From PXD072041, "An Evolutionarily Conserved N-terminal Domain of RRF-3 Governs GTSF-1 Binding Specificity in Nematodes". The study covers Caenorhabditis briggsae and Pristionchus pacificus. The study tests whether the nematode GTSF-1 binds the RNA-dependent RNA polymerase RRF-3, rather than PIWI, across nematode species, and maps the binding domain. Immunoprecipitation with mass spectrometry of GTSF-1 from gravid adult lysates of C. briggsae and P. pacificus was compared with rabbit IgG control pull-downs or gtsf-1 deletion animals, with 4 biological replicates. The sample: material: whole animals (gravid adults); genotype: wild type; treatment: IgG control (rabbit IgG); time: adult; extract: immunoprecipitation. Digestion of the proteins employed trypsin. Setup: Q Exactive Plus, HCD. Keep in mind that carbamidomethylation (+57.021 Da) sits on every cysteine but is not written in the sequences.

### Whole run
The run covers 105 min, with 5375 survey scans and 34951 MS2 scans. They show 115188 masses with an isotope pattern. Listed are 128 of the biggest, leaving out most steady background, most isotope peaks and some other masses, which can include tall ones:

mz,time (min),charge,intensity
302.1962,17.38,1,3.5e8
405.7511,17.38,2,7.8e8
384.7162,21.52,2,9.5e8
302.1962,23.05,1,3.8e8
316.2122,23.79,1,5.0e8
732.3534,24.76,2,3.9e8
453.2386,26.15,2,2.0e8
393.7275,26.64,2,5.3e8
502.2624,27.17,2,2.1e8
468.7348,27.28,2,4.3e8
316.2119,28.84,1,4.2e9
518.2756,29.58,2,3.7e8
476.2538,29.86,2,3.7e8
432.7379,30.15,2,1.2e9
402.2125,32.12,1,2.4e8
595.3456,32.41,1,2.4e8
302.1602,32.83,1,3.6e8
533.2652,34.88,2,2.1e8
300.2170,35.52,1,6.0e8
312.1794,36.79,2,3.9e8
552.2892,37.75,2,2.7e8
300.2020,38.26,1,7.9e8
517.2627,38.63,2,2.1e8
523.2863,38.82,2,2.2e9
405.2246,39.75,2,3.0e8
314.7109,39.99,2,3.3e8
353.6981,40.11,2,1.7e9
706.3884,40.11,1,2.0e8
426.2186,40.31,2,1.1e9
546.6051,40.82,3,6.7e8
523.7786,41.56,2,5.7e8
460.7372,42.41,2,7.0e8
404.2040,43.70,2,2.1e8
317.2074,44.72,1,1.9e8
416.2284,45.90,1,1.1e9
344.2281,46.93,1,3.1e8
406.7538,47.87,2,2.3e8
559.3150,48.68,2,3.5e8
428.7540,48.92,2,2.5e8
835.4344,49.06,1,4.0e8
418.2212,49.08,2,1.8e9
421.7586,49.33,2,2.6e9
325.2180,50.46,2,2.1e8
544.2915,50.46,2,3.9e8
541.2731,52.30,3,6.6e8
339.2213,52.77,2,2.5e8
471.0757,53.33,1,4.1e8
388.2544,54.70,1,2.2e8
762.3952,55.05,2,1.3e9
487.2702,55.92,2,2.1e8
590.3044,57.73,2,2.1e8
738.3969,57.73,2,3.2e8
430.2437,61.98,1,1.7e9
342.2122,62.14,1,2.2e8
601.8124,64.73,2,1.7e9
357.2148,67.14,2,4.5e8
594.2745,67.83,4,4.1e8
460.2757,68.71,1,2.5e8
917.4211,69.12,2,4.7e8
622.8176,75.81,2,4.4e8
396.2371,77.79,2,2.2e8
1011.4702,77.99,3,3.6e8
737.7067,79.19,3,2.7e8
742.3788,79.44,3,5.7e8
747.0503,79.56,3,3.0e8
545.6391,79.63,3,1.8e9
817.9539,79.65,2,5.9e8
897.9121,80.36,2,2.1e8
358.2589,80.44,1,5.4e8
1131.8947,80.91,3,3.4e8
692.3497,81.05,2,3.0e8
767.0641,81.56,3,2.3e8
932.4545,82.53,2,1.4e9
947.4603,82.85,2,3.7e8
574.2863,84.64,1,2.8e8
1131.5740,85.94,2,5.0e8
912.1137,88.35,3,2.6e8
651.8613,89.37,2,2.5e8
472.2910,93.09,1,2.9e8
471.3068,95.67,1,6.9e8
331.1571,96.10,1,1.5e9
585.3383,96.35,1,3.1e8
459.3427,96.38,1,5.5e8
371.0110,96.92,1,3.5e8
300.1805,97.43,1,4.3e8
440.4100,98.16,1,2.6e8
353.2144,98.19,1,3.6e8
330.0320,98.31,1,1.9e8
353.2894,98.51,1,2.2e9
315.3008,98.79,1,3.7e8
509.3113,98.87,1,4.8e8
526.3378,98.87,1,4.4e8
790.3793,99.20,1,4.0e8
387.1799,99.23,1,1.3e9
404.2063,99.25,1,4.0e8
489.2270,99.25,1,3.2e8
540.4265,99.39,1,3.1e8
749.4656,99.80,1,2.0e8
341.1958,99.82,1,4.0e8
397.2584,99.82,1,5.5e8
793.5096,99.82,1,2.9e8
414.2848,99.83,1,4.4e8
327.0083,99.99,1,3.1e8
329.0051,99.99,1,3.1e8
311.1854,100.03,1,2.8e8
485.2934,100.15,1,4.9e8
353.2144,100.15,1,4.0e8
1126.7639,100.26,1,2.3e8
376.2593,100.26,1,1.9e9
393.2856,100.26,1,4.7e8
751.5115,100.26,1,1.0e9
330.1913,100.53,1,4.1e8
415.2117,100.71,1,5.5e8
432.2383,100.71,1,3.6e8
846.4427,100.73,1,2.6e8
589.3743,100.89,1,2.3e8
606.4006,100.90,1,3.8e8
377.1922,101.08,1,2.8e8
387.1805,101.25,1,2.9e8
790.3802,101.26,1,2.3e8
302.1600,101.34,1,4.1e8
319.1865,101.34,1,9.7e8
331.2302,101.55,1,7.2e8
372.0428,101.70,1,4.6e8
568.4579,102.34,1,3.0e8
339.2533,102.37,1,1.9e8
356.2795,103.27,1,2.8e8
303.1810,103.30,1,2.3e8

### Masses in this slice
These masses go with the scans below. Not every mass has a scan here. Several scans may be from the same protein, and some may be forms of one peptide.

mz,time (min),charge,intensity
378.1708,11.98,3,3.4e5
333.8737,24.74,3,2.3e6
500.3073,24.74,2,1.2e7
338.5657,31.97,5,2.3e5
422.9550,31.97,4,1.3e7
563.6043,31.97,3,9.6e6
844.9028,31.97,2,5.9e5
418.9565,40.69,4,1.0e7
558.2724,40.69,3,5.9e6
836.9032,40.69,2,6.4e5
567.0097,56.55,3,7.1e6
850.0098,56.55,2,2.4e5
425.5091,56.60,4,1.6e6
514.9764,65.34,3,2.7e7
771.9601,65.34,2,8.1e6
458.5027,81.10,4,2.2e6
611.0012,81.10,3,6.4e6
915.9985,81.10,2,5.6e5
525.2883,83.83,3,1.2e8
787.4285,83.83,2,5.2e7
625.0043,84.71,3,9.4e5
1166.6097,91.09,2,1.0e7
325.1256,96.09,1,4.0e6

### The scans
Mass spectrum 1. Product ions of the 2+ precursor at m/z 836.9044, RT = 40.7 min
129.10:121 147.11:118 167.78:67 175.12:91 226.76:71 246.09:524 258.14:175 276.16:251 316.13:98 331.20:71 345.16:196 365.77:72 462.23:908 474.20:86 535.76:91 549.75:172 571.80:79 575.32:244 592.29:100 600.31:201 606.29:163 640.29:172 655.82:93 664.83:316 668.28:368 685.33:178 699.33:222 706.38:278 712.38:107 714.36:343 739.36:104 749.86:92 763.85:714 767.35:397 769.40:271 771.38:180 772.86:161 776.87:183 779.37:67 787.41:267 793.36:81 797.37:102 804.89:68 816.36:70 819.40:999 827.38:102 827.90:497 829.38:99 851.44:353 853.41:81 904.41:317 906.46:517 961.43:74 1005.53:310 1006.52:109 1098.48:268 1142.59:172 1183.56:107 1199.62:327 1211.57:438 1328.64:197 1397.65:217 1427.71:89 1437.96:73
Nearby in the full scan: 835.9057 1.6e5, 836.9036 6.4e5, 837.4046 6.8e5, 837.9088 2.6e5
Putative peptide: MNVEGHVHGHIWEK
Posterior probability: 99%
Protein: Vit-6 (WBGene00278499, A0A2A6BXK3, Pristionchus pacificus)
Labelled peaks: 462.23 [y3] | 763.85 [b13^2] | 246.09 [b2] | 906.46 [y7] | 827.90 [prec-18^2] | 1211.57 [b11] | 767.35 [b7] | 668.28 [b6] | 714.36 [y12^2] | 1199.62 [y10] | 904.41 [b8] | 664.83 [y11^2] | 1005.53 [y8] | 769.40 [y6] | 1098.48 [b10] | 276.16 [y2] | 575.32 [y4] | 699.33 [b12^2] | 1397.65 [b12] | 600.31 [y10^2] | 1328.64 [y11] | 345.16 [b3] | 771.38 [y13^2] | 258.14 [y2-18] | 640.29 [a6] | 1142.59 [y9] | 549.75 [b10^2] | 606.29 [b11^2] | 129.10 [y1-18] | 147.11 [y1] | 712.38 [y5] | 739.36 [a7] | 316.13 [internal-WE] | 655.82 [y11-18^2] | 1427.71 [y12] | 474.20 [b4] | 571.80 [y9^2] | 961.43 [b9]

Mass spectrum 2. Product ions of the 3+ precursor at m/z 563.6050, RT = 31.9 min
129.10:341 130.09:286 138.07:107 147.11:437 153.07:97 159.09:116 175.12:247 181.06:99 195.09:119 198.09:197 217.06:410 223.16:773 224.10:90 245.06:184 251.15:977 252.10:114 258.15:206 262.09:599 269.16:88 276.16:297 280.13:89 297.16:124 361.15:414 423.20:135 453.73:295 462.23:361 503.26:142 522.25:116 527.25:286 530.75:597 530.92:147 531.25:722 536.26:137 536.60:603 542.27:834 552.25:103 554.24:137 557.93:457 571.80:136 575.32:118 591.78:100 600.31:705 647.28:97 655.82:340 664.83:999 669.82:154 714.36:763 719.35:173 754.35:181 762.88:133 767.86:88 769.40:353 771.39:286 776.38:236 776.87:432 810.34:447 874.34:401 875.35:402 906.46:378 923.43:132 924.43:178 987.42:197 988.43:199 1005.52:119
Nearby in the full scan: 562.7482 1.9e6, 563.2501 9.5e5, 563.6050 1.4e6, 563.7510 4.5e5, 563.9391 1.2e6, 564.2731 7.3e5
Against scan 1, the neutral mass is about 16.00 Da heavier. Recurring here: scan 1's y6, y7, y8, y9^2, y10^2, y11^2, y12^2 and y13^2. Shifted by that mass: that scan's b2 to 262.09, b3 to 361.15.
Putative peptide: M(+15.99)NVEGHVHGHIWEK
Posterior probability: 99%
Protein: Vit-6 (WBGene00278499, A0A2A6BXK3, Pristionchus pacificus)
Labelled peaks: 664.83 [y11^2] | 251.15 [internal-HI] | 542.27 [prec-64^3] | 223.16 [internal-HI-28] | 714.36 [y12^2] | 600.31 [y10^2] | 262.09 [b2] | 557.93 [prec-17^3] | 147.11 [y1] | 361.15 [b3] | 906.46 [y7] | 462.23 [y3] | 769.40 [y6] | 129.10 [y1-18] | 655.82 [y11-18^2] | 276.16 [y2] | 453.73 [y7^2] | 771.39 [y13^2] | 130.09 [y1-17] | 258.15 [y2-18] | 198.09 [b2-64] | 245.06 [b2-17] | 571.80 [y9^2] | 423.20 [internal-VEGH] | 762.88 [y13-17^2] | 297.16 [b3-64] | 195.09 [internal-GH] | 1005.52 [y8] | 575.32 [y4] | 159.09 [imm W]

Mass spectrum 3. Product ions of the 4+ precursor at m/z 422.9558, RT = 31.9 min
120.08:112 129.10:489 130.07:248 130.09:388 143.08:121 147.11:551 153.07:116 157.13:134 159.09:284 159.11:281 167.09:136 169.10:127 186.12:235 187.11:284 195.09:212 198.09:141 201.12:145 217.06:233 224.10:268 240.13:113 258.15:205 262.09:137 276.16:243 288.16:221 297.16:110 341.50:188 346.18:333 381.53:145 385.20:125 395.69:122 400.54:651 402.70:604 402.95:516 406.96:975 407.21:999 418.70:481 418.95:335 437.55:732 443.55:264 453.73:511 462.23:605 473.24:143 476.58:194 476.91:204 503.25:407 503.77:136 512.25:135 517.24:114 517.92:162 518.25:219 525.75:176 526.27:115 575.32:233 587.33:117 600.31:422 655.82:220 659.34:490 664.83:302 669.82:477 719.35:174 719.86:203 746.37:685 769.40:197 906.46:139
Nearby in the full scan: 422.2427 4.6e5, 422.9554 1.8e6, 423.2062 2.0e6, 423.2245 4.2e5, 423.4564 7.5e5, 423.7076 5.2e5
Same neutral mass as scan 2, in a different charge state and at about the same time. Shared peaks include that scan's y2, y3, y4, y6, y7, y7^2, y10^2 and y11^2.
Putative peptide: M(+15.99)NVEGHVHGHIWEK
Posterior probability: 99%
Protein: Vit-6 (WBGene00278499, A0A2A6BXK3, Pristionchus pacificus)
Labelled peaks: 407.21 [prec-64^4 13C] | 406.96 [prec-64^4] | 400.54 [y10^3] | 462.23 [y3] | 147.11 [y1] | 453.73 [y7^2] | 129.10 [y1-18] | 418.70 [prec-17^4] | 600.31 [y10^2] | 130.09 [y1-17] | 418.95 [prec-17^4 13C] | 664.83 [y11^2] | 159.09 [imm W] | 443.55 [y11^3] | 276.16 [y2] | 575.32 [y4] | 288.16 [y4^2] | 655.82 [y11-18^2] | 258.15 [y2-18] | 476.91 [y12^3 13C] | 769.40 [y6] | 476.58 [y12^3] | 719.35 [b7-64] | 381.53 [y9^3] | 198.09 [b2-64] | 906.46 [y7] | 262.09 [b2] | 385.20 [y6^2] | 297.16 [b3-64]

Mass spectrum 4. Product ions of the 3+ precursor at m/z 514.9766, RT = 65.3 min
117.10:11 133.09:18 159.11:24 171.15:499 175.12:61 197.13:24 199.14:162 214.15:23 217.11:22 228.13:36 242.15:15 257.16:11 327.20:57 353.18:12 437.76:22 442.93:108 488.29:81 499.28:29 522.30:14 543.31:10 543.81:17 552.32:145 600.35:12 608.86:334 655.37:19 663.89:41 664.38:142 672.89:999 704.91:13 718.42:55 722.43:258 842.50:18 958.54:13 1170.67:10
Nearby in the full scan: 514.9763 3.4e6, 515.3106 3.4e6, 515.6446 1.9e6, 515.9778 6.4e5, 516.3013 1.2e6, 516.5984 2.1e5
Putative peptide: VVQLQTRPVTFVR
Posterior probability: 99%
Protein: Vit-6 (WBGene00278499, A0A2A6BXK3, Pristionchus pacificus)
Labelled peaks: 672.89 [y11^2] | 171.15 [a2] | 608.86 [y10^2] | 722.43 [y12^2] | 199.14 [b2] | 552.32 [y9^2] | 664.38 [y11-17^2] | 488.29 [y8^2] | 175.12 [y1] | 327.20 [b3] | 718.42 [y6] | 663.89 [y11-18^2] | 228.13 [internal-VQ] | 197.13 [internal-PV] | 214.15 [internal-QL-28] | 437.76 [y7^2] | 543.81 [y9-17^2] | 242.15 [internal-QL] | 522.30 [y4] | 958.54 [y8-17] | 600.35 [y10-17^2] | 257.16 [y2-17] | 543.31 [y9-18^2]

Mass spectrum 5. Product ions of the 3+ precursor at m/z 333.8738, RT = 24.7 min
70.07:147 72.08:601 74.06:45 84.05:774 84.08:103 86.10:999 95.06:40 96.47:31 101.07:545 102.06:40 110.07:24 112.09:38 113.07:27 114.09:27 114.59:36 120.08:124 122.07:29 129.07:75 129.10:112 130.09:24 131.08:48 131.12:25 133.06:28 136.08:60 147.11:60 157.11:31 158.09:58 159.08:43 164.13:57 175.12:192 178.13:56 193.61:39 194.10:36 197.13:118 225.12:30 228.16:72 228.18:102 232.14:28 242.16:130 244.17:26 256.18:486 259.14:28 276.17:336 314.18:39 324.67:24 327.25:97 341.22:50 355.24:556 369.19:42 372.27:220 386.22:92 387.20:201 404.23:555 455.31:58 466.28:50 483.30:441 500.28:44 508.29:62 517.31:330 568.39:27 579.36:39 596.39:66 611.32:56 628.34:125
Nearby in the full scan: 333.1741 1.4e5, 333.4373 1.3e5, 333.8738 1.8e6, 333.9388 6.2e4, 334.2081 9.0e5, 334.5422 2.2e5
Putative peptide: RVVQLQTR
Posterior probability: 99%
Protein: Vit-6 (WBGene00278499, A0A2A6BXK3, Pristionchus pacificus)
Labelled peaks: 86.10 [imm L/I] | 84.05 [imm Q-17] | 72.08 [imm V] | 355.24 [b3] | 404.23 [y3] | 101.07 [imm Q] | 256.18 [b2] | 483.30 [b4] | 276.17 [y2] | 517.31 [y4] | 387.20 [y3-17] | 175.12 [y1] | 242.16 [b4^2] | 628.34 [y5-17] | 228.18 [a2] | 327.25 [a3] | 386.22 [y3-18] | 596.39 [b5] | 158.09 [y1-17] | 455.31 [a4] | 178.13 [b3^2] | 466.28 [b4-17] | 341.22 [internal-VQL] | 74.06 [imm T] | 500.28 [y4-17] | 193.61 [y3-18^2] | 579.36 [b5-17] | 314.18 [y5-18^2] | 112.09 [imm R-17] | 194.10 [y3-17^2] | 157.11 [y1-18] | 259.14 [y2-17] | 568.39 [a5]

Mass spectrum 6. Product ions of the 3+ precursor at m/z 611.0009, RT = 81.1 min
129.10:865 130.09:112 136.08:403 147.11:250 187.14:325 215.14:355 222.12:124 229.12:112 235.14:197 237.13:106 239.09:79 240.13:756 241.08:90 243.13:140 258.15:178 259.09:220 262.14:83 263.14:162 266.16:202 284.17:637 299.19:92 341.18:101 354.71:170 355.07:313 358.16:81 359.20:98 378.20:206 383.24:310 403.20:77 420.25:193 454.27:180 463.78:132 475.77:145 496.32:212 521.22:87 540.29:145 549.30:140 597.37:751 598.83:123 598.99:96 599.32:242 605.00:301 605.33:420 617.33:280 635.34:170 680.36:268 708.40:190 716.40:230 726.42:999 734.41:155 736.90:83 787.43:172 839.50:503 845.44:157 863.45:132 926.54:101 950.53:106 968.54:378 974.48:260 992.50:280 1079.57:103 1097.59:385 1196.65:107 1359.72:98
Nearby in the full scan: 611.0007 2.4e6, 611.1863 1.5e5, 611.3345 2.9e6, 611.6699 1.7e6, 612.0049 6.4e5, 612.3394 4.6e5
Putative peptide: EKTIYVEELETLVHK
Posterior probability: 99%
Protein: Vit-6 (WBGene00278499, A0A2A6BXK3, Pristionchus pacificus)
Labelled peaks: 726.42 [y6] | 129.10 [y1-18] | 240.13 [b2-18] | 597.37 [y5] | 284.17 [y2] | 839.50 [y7] | 605.33 [prec-17^3] | 136.08 [imm Y] | 1097.59 [y9] | 968.54 [y8] | 215.14 [internal-TI] | 187.14 [internal-TI-28] | 383.24 [y3] | 605.00 [prec-18^3] | 617.33 [b5-18] | 992.50 [b8] | 680.36 [y11^2] | 974.48 [b8-18] | 147.11 [y1] | 716.40 [b6-18] | 259.09 [internal-EE] | 496.32 [y4] | 378.20 [internal-TIY] | 266.16 [y2-18] | 235.14 [internal-YV-28] | 420.25 [y7^2] | 708.40 [y6-18] | 454.27 [b4-18] | 258.15 [b2] | 787.43 [y13^2] | 354.71 [y6-18^2] | 635.34 [b5] | 263.14 [internal-YV] | 845.44 [b7-18] | 734.41 [b6] | 540.29 [y9-18^2] | 475.77 [y8-18^2] | 549.30 [y9^2] | 243.13 [internal-EL] | 863.45 [b7] | 598.83 [y10^2] | 229.12 [internal-VE] | 130.09 [y1-17] | 1196.65 [y10] | 237.13 [internal-VH] | 950.53 [y8-18] | 1079.57 [y9-18] | 341.18 [b3-18] | 359.20 [b3] | 1359.72 [y11] | 299.19 [y5^2] | 241.08 [internal-EE-18] | 521.22 [internal-YVEE] | 736.90 [y12^2] | 358.16 [internal-VEE]

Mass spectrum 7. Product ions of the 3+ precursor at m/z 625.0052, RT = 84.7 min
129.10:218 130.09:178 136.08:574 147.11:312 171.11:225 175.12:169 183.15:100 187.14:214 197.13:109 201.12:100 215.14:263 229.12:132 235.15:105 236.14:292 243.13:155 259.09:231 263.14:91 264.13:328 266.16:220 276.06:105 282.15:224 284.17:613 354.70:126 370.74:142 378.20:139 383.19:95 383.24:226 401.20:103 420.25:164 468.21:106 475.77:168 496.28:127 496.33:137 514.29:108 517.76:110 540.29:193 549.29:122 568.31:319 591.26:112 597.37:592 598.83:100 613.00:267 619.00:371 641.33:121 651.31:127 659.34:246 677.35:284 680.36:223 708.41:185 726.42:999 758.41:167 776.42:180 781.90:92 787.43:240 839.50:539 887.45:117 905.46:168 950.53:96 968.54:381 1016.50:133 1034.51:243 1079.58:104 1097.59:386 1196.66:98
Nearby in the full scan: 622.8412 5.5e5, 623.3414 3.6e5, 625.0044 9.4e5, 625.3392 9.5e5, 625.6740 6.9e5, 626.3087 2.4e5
Compared with scan 6, the neutral mass is about 42.01 Da heavier. The peaks in common include that scan's y7^2, y8, y9, y9^2, y10, y10^2, y11^2 and y13^2. Moved by the same mass: scan 6's b3 to 401.20, b5 to 677.35, b6 to 776.42, b7 to 905.46, b8 to 1034.51.
Putative peptide: (+42.01)-EKTIYVEELETLVHK
Posterior probability: 80%
Other candidates: another sequence or form (20%)
Protein: Vit-6 (WBGene00278499, A0A2A6BXK3, Pristionchus pacificus), if the peptide is right
Labelled peaks: 726.42 [y6] | 284.17 [y2] | 597.37 [y5] | 136.08 [imm Y] | 839.50 [y7] | 1097.59 [y9] | 968.54 [y8] | 619.00 [prec-18^3] | 147.11 [y1] | 677.35 [b5] | 215.14 [internal-TI] | 659.34 [b5-18] | 1034.51 [b8] | 787.43 [y13^2] | 259.09 [internal-EE] | 383.24 [y3] | 282.15 [b2-18] | 680.36 [y11^2] | 266.16 [y2-18] | 129.10 [y1-18] | 187.14 [internal-TI-28] | 540.29 [y9-18^2] | 708.41 [y6-18] | 776.42 [b6] | 130.09 [y1-17] | 905.46 [b7] | 475.77 [y8-18^2] | 758.41 [b6-18] | 420.25 [y7^2] | 243.13 [internal-EL] | 378.20 [internal-TIY] | 496.33 [y4] | 1016.50 [b8-18] | 229.12 [internal-VE] | 496.28 [b4-18] | 354.70 [y6-18^2] | 549.29 [y9^2] | 887.45 [b7-18] | 517.76 [b8^2] | 197.13 [internal-TI-18] | 514.29 [b4] | 235.15 [internal-YV-28] | 1079.58 [y9-18] | 401.20 [b3] | 598.83 [y10^2] | 201.12 [internal-VE-28] | 1196.66 [y10] | 950.53 [y8-18] | 383.19 [b3-18] | 263.14 [internal-YV]

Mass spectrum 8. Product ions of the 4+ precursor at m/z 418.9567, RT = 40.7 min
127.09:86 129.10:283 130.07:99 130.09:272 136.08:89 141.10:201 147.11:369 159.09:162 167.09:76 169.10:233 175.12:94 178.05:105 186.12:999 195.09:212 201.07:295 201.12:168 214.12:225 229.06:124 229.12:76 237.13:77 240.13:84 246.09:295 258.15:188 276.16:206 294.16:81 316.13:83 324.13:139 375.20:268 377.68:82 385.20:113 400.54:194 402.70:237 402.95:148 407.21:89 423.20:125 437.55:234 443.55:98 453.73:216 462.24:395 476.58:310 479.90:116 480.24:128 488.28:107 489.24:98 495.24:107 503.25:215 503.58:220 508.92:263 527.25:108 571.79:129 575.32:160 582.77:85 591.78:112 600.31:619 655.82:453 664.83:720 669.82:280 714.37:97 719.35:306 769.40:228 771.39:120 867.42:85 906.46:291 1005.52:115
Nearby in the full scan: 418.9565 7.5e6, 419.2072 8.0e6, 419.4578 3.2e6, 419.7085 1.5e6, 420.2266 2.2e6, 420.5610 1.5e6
The same neutral mass as scan 1, at another charge and at about the same time. Shared peaks include scan 1's y4, y6, y7, y8, y9^2, y10^2, y11^2 and y12^2.
Putative peptide: MNVEGHVHGHIWEK
Posterior probability: 99%
Protein: Vit-6 (WBGene00278499, A0A2A6BXK3, Pristionchus pacificus)
Labelled peaks: 186.12 [internal-NV-28] | 664.83 [y11^2] | 600.31 [y10^2] | 655.82 [y11-18^2] | 462.24 [y3] | 147.11 [y1] | 476.58 [y12^3] | 246.09 [b2] | 906.46 [y7] | 129.10 [y1-18] | 130.09 [y1-17] | 769.40 [y6] | 214.12 [internal-NV] | 453.73 [y7^2] | 195.09 [internal-GH] | 276.16 [y2] | 400.54 [y10^3] | 258.15 [y2-18] | 201.12 [internal-VE-28] | 159.09 [imm W] | 575.32 [y4] | 324.13 [internal-EGH] | 571.79 [y9^2] | 423.20 [internal-VEGH] | 229.06 [b2-17] | 1005.52 [y8] | 385.20 [y6^2] | 130.07 [y2-17^2] | 443.55 [y11^3] | 714.37 [y12^2] | 316.13 [internal-WE] | 294.16 [internal-GHV] | 237.13 [internal-HV] | 167.09 [internal-GH-28] | 229.12 [internal-VE]

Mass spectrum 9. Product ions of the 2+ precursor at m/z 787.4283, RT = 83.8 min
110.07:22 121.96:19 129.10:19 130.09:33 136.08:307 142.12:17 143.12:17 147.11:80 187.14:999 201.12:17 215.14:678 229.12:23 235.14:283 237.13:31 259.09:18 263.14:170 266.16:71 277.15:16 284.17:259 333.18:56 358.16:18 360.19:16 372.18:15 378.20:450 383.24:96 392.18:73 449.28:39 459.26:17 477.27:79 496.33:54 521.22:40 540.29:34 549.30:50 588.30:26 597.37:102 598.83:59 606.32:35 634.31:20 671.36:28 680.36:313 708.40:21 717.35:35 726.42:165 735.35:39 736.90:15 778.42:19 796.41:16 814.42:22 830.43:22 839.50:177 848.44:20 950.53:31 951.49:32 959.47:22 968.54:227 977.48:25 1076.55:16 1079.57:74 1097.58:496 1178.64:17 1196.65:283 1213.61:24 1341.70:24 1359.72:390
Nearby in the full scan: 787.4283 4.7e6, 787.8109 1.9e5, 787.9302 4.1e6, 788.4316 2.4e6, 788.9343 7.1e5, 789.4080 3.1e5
Against scan 6, the neutral mass is about 257.14 Da lighter. Recurring here: scan 6's y8, y9, y9^2, y10, y10^2, y11, y11^2 and y12^2. Moved by the same mass: that scan's b5 to 378.20 (b3 here), b6 to 477.27 (b4 here), b7 to 606.32 (b5 here), b8 to 735.35 (b6 here).
Putative peptide: TIYVEELETLVHK
Posterior probability: 99%
Protein: Vit-6 (WBGene00278499, A0A2A6BXK3, Pristionchus pacificus)
Labelled peaks: 187.14 [a2] | 215.14 [b2] | 1097.58 [y9] | 378.20 [b3] | 1359.72 [y11] | 680.36 [y11^2] | 136.08 [imm Y] | 235.14 [internal-YV-28] | 1196.65 [y10] | 284.17 [y2] | 968.54 [y8] | 839.50 [y7] | 263.14 [internal-YV] | 726.42 [y6] | 597.37 [y5] | 383.24 [y3] | 147.11 [y1] | 477.27 [b4] | 1079.57 [y9-18] | 392.18 [internal-YVE] | 266.16 [y2-18] | 598.83 [y10^2] | 496.33 [y4] | 549.30 [y9^2] | 521.22 [internal-YVEE] | 449.28 [a4] | 735.35 [b6] | 717.35 [b6-18] | 606.32 [b5] | 540.29 [y9-18^2] | 130.09 [y1-17] | 950.53 [y8-18] | 237.13 [internal-VH] | 671.36 [y11-18^2] | 588.30 [b5-18] | 977.48 [b8] | 1341.70 [y11-18] | 229.12 [internal-VE] | 959.47 [b8-18] | 110.07 [imm H] | 830.43 [b7-18] | 708.40 [y6-18] | 848.44 [b7] | 129.10 [y1-18] | 778.42 [prec-18^2] | 358.16 [internal-VEE] | 259.09 [internal-EE] | 1178.64 [y10-18] | 201.12 [internal-VE-28] | 459.26 [b4-18] | 277.15 [internal-IY] | 360.19 [b3-18] | 372.18 [internal-EEL] | 736.90 [y12^2]

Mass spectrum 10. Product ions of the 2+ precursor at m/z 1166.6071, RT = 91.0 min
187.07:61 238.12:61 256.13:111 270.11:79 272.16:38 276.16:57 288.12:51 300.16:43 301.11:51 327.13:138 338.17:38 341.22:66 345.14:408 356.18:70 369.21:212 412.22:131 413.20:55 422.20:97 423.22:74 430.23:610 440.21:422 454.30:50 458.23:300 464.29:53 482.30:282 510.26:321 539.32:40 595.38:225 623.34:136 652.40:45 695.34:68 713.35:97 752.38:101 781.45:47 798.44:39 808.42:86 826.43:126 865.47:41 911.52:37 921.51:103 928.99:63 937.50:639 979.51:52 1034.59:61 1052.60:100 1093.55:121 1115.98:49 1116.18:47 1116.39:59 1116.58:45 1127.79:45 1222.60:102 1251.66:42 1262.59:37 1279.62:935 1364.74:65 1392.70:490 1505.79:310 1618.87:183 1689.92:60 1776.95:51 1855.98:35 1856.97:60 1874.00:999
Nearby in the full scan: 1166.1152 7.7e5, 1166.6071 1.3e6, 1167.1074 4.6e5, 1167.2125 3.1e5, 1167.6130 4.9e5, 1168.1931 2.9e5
Putative peptide: GTEGIPSALLIGENNLEISFEK as its M+1 isotope
Posterior probability: 98%
Protein: Vit-6 (WBGene00278499, A0A2A6BXK3, Pristionchus pacificus)
Labelled peaks: 1874.00 [y17] | 1279.62 [y11] | 937.50 [y17^2] | 430.23 [a5] | 1392.70 [y12] | 440.21 [b5-18] | 345.14 [b4] | 510.26 [y4] | 1505.79 [y13] | 458.23 [b5] | 482.30 [internal-PSALL] | 595.38 [internal-PSALLI] | 369.21 [internal-IPSA] | 1618.87 [y14] | 327.13 [b4-18] | 623.34 [y5] | 826.43 [b9] | 1093.55 [y9] | 256.13 [internal-PSA] | 921.51 [b10-18] | 1222.60 [y10] | 752.38 [y6] | 1052.60 [b11] | 713.35 [b8] | 808.42 [b9-18] | 270.11 [b3-18] | 423.22 [y3] | 695.34 [b8-18] | 928.99 [y17-17^2] | 187.07 [internal-EG] | 1034.59 [b11-18] | 238.12 [internal-PSA-18] | 1856.97 [y17-17] | 1689.92 [y15] | 276.16 [y2] | 979.51 [y8] | 301.11 [internal-GEN] | 288.12 [b3] | 1776.95 [y16] | 300.16 [internal-EGI] | 865.47 [y7] | 798.44 [a9] | 272.16 [internal-SAL] | 1262.59 [y11-17] | 1855.98 [y17-18]

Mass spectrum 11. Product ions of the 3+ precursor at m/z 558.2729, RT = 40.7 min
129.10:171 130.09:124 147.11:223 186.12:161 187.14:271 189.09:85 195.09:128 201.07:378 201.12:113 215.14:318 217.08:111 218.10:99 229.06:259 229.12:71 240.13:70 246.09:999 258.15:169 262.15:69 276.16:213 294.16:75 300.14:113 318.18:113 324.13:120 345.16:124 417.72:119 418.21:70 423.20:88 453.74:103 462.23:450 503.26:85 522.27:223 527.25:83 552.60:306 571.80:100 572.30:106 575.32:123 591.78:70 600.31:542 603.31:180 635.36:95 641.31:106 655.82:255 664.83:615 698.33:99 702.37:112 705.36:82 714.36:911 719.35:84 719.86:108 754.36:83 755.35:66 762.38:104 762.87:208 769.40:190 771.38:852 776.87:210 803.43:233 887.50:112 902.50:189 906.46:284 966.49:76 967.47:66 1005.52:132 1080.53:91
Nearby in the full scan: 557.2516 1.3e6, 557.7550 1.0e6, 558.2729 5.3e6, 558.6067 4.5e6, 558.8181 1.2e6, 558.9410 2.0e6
The same neutral mass as scan 8, at another charge and at about the same time. The peaks in common include that scan's y6, y7, y7^2, y8, y9^2, y10^2, y11^2 and y12^2.
Putative peptide: MNVEGHVHGHIWEK
Posterior probability: 99%
Protein: Vit-6 (WBGene00278499, A0A2A6BXK3, Pristionchus pacificus)
Labelled peaks: 246.09 [b2] | 714.36 [y12^2] | 771.38 [y13^2] | 664.83 [y11^2] | 600.31 [y10^2] | 462.23 [y3] | 552.60 [prec-17^3] | 906.46 [y7] | 229.06 [b2-17] | 655.82 [y11-18^2] | 147.11 [y1] | 276.16 [y2] | 762.87 [y13-17^2] | 769.40 [y6] | 129.10 [y1-18] | 258.15 [y2-18] | 1005.52 [y8] | 195.09 [internal-GH] | 130.09 [y1-17] | 345.16 [b3] | 575.32 [y4] | 324.13 [internal-EGH] | 201.12 [internal-VE-28] | 572.30 [y9^2 13C] | 762.38 [y13-18^2] | 453.74 [y7^2] | 571.80 [y9^2] | 218.10 [a2] | 423.20 [internal-VEGH] | 705.36 [y12-18^2] | 294.16 [internal-GHV] | 229.12 [internal-VE]

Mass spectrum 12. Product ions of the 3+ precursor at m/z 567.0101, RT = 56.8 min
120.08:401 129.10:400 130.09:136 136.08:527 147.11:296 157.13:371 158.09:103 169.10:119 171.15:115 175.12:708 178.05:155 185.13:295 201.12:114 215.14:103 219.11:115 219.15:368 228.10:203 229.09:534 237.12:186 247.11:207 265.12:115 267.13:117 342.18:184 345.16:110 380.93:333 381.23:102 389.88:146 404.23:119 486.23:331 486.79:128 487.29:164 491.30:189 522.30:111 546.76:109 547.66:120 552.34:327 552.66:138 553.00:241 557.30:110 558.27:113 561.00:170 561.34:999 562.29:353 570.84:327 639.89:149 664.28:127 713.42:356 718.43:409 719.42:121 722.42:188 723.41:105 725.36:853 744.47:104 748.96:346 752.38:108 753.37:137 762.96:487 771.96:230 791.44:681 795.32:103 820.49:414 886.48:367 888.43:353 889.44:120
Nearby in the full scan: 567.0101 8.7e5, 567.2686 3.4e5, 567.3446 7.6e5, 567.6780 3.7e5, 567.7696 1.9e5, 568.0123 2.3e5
Compared with scan 4, the neutral mass is about 156.10 Da heavier. Shared peaks include scan 4's y1, y4, y6 and y12^2.
Putative peptide: RVVQLQTRPVTFVR
Posterior probability: 99%
Protein: Vit-6 (WBGene00278499, A0A2A6BXK3, Pristionchus pacificus)
Labelled peaks: 561.34 [prec-17^3] | 175.12 [y1] | 762.96 [b13^2] | 718.43 [y6] | 120.08 [b2-17^2] | 713.42 [b12^2] | 771.96 [y13^2] | 491.30 [b8^2] | 722.42 [y12^2] | 561.00 [prec-18^3] | 639.89 [b11^2] | 404.23 [y3-17] | 522.30 [y4] | 158.09 [y1-17]

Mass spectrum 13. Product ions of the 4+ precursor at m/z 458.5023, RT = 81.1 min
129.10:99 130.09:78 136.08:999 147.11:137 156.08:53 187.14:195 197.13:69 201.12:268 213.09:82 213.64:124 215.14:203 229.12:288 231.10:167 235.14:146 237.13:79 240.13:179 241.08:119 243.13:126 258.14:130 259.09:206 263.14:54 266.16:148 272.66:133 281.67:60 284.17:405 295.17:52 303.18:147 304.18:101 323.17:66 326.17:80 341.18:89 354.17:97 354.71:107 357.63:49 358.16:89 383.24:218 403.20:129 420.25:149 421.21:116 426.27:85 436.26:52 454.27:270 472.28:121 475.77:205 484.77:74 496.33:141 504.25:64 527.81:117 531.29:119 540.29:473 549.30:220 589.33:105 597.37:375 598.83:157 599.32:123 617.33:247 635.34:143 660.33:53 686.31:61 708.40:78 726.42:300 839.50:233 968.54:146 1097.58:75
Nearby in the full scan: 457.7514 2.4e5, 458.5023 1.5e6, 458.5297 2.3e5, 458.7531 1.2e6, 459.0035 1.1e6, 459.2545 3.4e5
The same neutral mass as scan 6, at another charge and at about the same time. Recurring here: that scan's y5, y6, y7, y7^2, y8, y9, y9^2 and y10^2.
Putative peptide: EKTIYVEELETLVHK
Posterior probability: 99%
Protein: Vit-6 (WBGene00278499, A0A2A6BXK3, Pristionchus pacificus)
Labelled peaks: 136.08 [imm Y] | 540.29 [y9-18^2] | 284.17 [y2] | 597.37 [y5] | 726.42 [y6] | 229.12 [internal-VE] | 454.27 [b4-18] | 201.12 [internal-VE-28] | 617.33 [b5-18] | 839.50 [y7] | 549.30 [y9^2] | 383.24 [y3] | 259.09 [internal-EE] | 475.77 [y8-18^2] | 215.14 [internal-TI] | 187.14 [internal-TI-28] | 240.13 [b2-18] | 231.10 [internal-ET] | 598.83 [y10^2] | 420.25 [y7^2] | 266.16 [y2-18] | 968.54 [y8] | 235.14 [internal-YV-28] | 635.34 [b5] | 496.33 [y4] | 147.11 [y1] | 258.14 [b2] | 243.13 [internal-EL] | 472.28 [b4] | 241.08 [internal-EE-18] | 354.71 [y6-18^2] | 129.10 [y1-18] | 341.18 [b3-18] | 358.16 [internal-VEE] | 213.09 [internal-ET-18] | 237.13 [internal-VH] | 130.09 [y1-17] | 708.40 [y6-18] | 1097.58 [y9] | 484.77 [y8^2] | 197.13 [internal-TI-18] | 263.14 [internal-YV]

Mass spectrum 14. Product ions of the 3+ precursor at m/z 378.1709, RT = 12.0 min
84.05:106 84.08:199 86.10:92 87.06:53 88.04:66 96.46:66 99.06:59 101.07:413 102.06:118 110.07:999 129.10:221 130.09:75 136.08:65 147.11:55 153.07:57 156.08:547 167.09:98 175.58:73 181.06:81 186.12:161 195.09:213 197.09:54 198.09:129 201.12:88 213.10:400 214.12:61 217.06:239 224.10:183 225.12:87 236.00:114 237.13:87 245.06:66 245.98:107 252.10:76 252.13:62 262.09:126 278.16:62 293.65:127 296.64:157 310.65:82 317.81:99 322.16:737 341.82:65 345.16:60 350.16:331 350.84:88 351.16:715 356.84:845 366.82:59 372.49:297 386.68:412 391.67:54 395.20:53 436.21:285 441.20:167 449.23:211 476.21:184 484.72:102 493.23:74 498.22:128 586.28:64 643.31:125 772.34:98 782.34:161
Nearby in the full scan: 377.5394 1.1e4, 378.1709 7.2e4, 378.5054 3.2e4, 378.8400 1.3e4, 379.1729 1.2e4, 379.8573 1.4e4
Compared with scan 2, this peptide measures about 556.30 Da lighter. The peaks in common include scan 2's b2. Shifted by that mass, divided by the ion's charge: that scan's y6 to 213.10 (y2 here), y7 to 350.16 (y3 here), y7^2 to 175.58 (y3^2 here), y8 to 449.23 (y4 here), y9^2 to 293.65 (y5^2 here).
Putative peptide: M(+15.99)NVEGHVHGH
Posterior probability: 99%
Protein: Vit-6 (WBGene00278499, A0A2A6BXK3, Pristionchus pacificus)
Labelled peaks: 110.07 [imm H] | 356.84 [prec-64^3] | 322.16 [y6^2] | 156.08 [y1] | 386.68 [y7^2] | 213.10 [y2] | 350.16 [y3] | 372.49 [prec-17^3] | 436.21 [y8^2] | 195.09 [y2-18] | 449.23 [y4] | 186.12 [internal-NV-28] | 198.09 [b2-64] | 293.65 [y5^2] | 262.09 [b2] | 643.31 [y6] | 102.06 [imm E] | 84.05 [imm E-18] | 484.72 [y9-17^2] | 772.34 [y7] | 237.13 [internal-HV] | 225.12 [y4^2] | 493.23 [y9^2] | 175.58 [y3^2] | 245.06 [b2-17] | 586.28 [y5] | 214.12 [internal-NV] | 87.06 [imm N]

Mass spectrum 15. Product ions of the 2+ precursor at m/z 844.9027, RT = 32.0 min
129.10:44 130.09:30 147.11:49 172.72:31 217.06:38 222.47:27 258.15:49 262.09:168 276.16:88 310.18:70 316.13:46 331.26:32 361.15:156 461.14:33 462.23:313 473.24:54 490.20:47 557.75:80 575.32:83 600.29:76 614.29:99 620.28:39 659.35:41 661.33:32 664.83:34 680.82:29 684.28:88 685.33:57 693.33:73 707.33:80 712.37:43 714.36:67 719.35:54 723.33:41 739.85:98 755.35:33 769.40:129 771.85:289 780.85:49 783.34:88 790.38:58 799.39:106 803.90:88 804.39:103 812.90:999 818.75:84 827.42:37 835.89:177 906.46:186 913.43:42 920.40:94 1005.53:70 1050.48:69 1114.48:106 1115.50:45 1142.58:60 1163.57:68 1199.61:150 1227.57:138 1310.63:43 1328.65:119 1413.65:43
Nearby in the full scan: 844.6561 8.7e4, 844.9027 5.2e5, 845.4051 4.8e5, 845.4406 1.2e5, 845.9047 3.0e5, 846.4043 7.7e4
Same neutral mass as scan 2, in a different charge state and at about the same time. The peaks in common include that scan's y2, y3, y4, y6, y7, y8, y11^2 and y12^2.
Putative peptide: M(+15.99)NVEGHVHGHIWEK
Posterior probability: 99%
Protein: Vit-6 (WBGene00278499, A0A2A6BXK3, Pristionchus pacificus)
Labelled peaks: 812.90 [prec-64^2] | 462.23 [y3] | 771.85 [b13^2] | 906.46 [y7] | 835.89 [prec-18^2] | 262.09 [b2] | 361.15 [b3] | 1199.61 [y10] | 1227.57 [b11] | 769.40 [y6] | 1328.65 [y11] | 1114.48 [b10] | 614.29 [b11^2] | 920.40 [b8] | 276.16 [y2] | 783.34 [b7] | 684.28 [b6] | 575.32 [y4] | 707.33 [b12^2] | 557.75 [b10^2] | 1005.53 [y8] | 1050.48 [b10-64] | 1163.57 [b11-64] | 714.36 [y12^2] | 1142.58 [y9] | 719.35 [b7-64] | 258.15 [y2-18] | 147.11 [y1] | 490.20 [b4] | 316.13 [internal-WE] | 129.10 [y1-18] | 712.37 [y5] | 1413.65 [b12] | 1310.63 [y11-18] | 913.43 [b9-64] | 620.28 [b6-64] | 664.83 [y11^2] | 755.35 [a7] | 130.09 [y1-17]

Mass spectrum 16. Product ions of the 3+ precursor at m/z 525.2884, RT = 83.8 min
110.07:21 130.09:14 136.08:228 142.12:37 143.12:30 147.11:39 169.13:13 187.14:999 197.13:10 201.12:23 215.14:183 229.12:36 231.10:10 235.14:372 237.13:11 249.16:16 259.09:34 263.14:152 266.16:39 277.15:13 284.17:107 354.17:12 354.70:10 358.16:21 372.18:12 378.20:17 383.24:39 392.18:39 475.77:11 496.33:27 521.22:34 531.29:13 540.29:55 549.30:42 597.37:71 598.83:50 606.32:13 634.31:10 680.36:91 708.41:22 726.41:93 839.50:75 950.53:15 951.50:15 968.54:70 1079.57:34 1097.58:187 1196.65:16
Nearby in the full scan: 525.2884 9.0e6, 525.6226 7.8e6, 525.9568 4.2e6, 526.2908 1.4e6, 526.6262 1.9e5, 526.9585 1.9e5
Same neutral mass as scan 9, at another charge and at about the same time. Recurring here: that scan's y6, y7, y8, y9, y9^2, y10, y10^2 and y11^2.
Putative peptide: TIYVEELETLVHK
Posterior probability: 99%
Protein: Vit-6 (WBGene00278499, A0A2A6BXK3, Pristionchus pacificus)
Labelled peaks: 187.14 [a2] | 235.14 [internal-YV-28] | 136.08 [imm Y] | 1097.58 [y9] | 215.14 [b2] | 263.14 [internal-YV] | 284.17 [y2] | 726.41 [y6] | 680.36 [y11^2] | 839.50 [y7] | 597.37 [y5] | 968.54 [y8] | 540.29 [y9-18^2] | 598.83 [y10^2] | 549.30 [y9^2] | 383.24 [y3] | 147.11 [y1] | 392.18 [internal-YVE] | 266.16 [y2-18] | 229.12 [internal-VE] | 259.09 [internal-EE] | 1079.57 [y9-18] | 521.22 [internal-YVEE] | 496.33 [y4] | 201.12 [internal-VE-28] | 708.41 [y6-18] | 110.07 [imm H] | 358.16 [internal-VEE] | 378.20 [b3] | 1196.65 [y10] | 249.16 [internal-IY-28] | 950.53 [y8-18] | 130.09 [y1-17] | 277.15 [internal-IY] | 606.32 [b5] | 372.18 [internal-EEL] | 354.17 [internal-EEL-18] | 475.77 [y8-18^2] | 231.10 [internal-ET] | 197.13 [b2-18] | 354.70 [y6-18^2]

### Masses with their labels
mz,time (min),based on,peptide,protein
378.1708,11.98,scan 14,M(+15.99)NVEGHVHGH,Vit-6 (A0A2A6BXK3)
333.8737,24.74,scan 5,RVVQLQTR,Vit-6 (A0A2A6BXK3)
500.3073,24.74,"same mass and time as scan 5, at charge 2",RVVQLQTR,Vit-6 (A0A2A6BXK3)
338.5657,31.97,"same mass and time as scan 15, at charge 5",M(+15.99)NVEGHVHGHIWEK,Vit-6 (A0A2A6BXK3)
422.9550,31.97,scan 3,M(+15.99)NVEGHVHGHIWEK,Vit-6 (A0A2A6BXK3)
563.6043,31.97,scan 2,M(+15.99)NVEGHVHGHIWEK,Vit-6 (A0A2A6BXK3)
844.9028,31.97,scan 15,M(+15.99)NVEGHVHGHIWEK,Vit-6 (A0A2A6BXK3)
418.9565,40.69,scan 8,MNVEGHVHGHIWEK,Vit-6 (A0A2A6BXK3)
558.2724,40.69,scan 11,MNVEGHVHGHIWEK,Vit-6 (A0A2A6BXK3)
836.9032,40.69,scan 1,MNVEGHVHGHIWEK,Vit-6 (A0A2A6BXK3)
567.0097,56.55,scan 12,RVVQLQTRPVTFVR,Vit-6 (A0A2A6BXK3)
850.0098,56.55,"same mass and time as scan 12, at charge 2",RVVQLQTRPVTFVR,Vit-6 (A0A2A6BXK3)
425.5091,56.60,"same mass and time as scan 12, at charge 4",RVVQLQTRPVTFVR,Vit-6 (A0A2A6BXK3)
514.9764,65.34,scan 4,VVQLQTRPVTFVR,Vit-6 (A0A2A6BXK3)
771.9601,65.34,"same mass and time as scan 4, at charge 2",VVQLQTRPVTFVR,Vit-6 (A0A2A6BXK3)
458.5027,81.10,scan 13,EKTIYVEELETLVHK,Vit-6 (A0A2A6BXK3)
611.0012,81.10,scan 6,EKTIYVEELETLVHK,Vit-6 (A0A2A6BXK3)
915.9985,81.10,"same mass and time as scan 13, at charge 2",EKTIYVEELETLVHK,Vit-6 (A0A2A6BXK3)
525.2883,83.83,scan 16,TIYVEELETLVHK,Vit-6 (A0A2A6BXK3)
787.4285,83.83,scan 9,TIYVEELETLVHK,Vit-6 (A0A2A6BXK3)
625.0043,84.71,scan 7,(+42.01)-EKTIYVEELETLVHK (uncertain),"Vit-6 (A0A2A6BXK3), if the peptide is right"
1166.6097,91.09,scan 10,GTEGIPSALLIGENNLEISFEK as its M+1 isotope,Vit-6 (A0A2A6BXK3)
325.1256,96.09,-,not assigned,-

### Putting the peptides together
- Scans 1, 2, 3, 4, 5, 6, 8, 9, 10, 11, 12, 13, 14, 15 and 16: 8 peptides of Vit-6 (WBGene00278499, A0A2A6BXK3, Pristionchus pacificus). These scans cover residues 992-1005, 1019-1033 and 1047-1082 of its 1720 residues. Scan 7 may belong here too.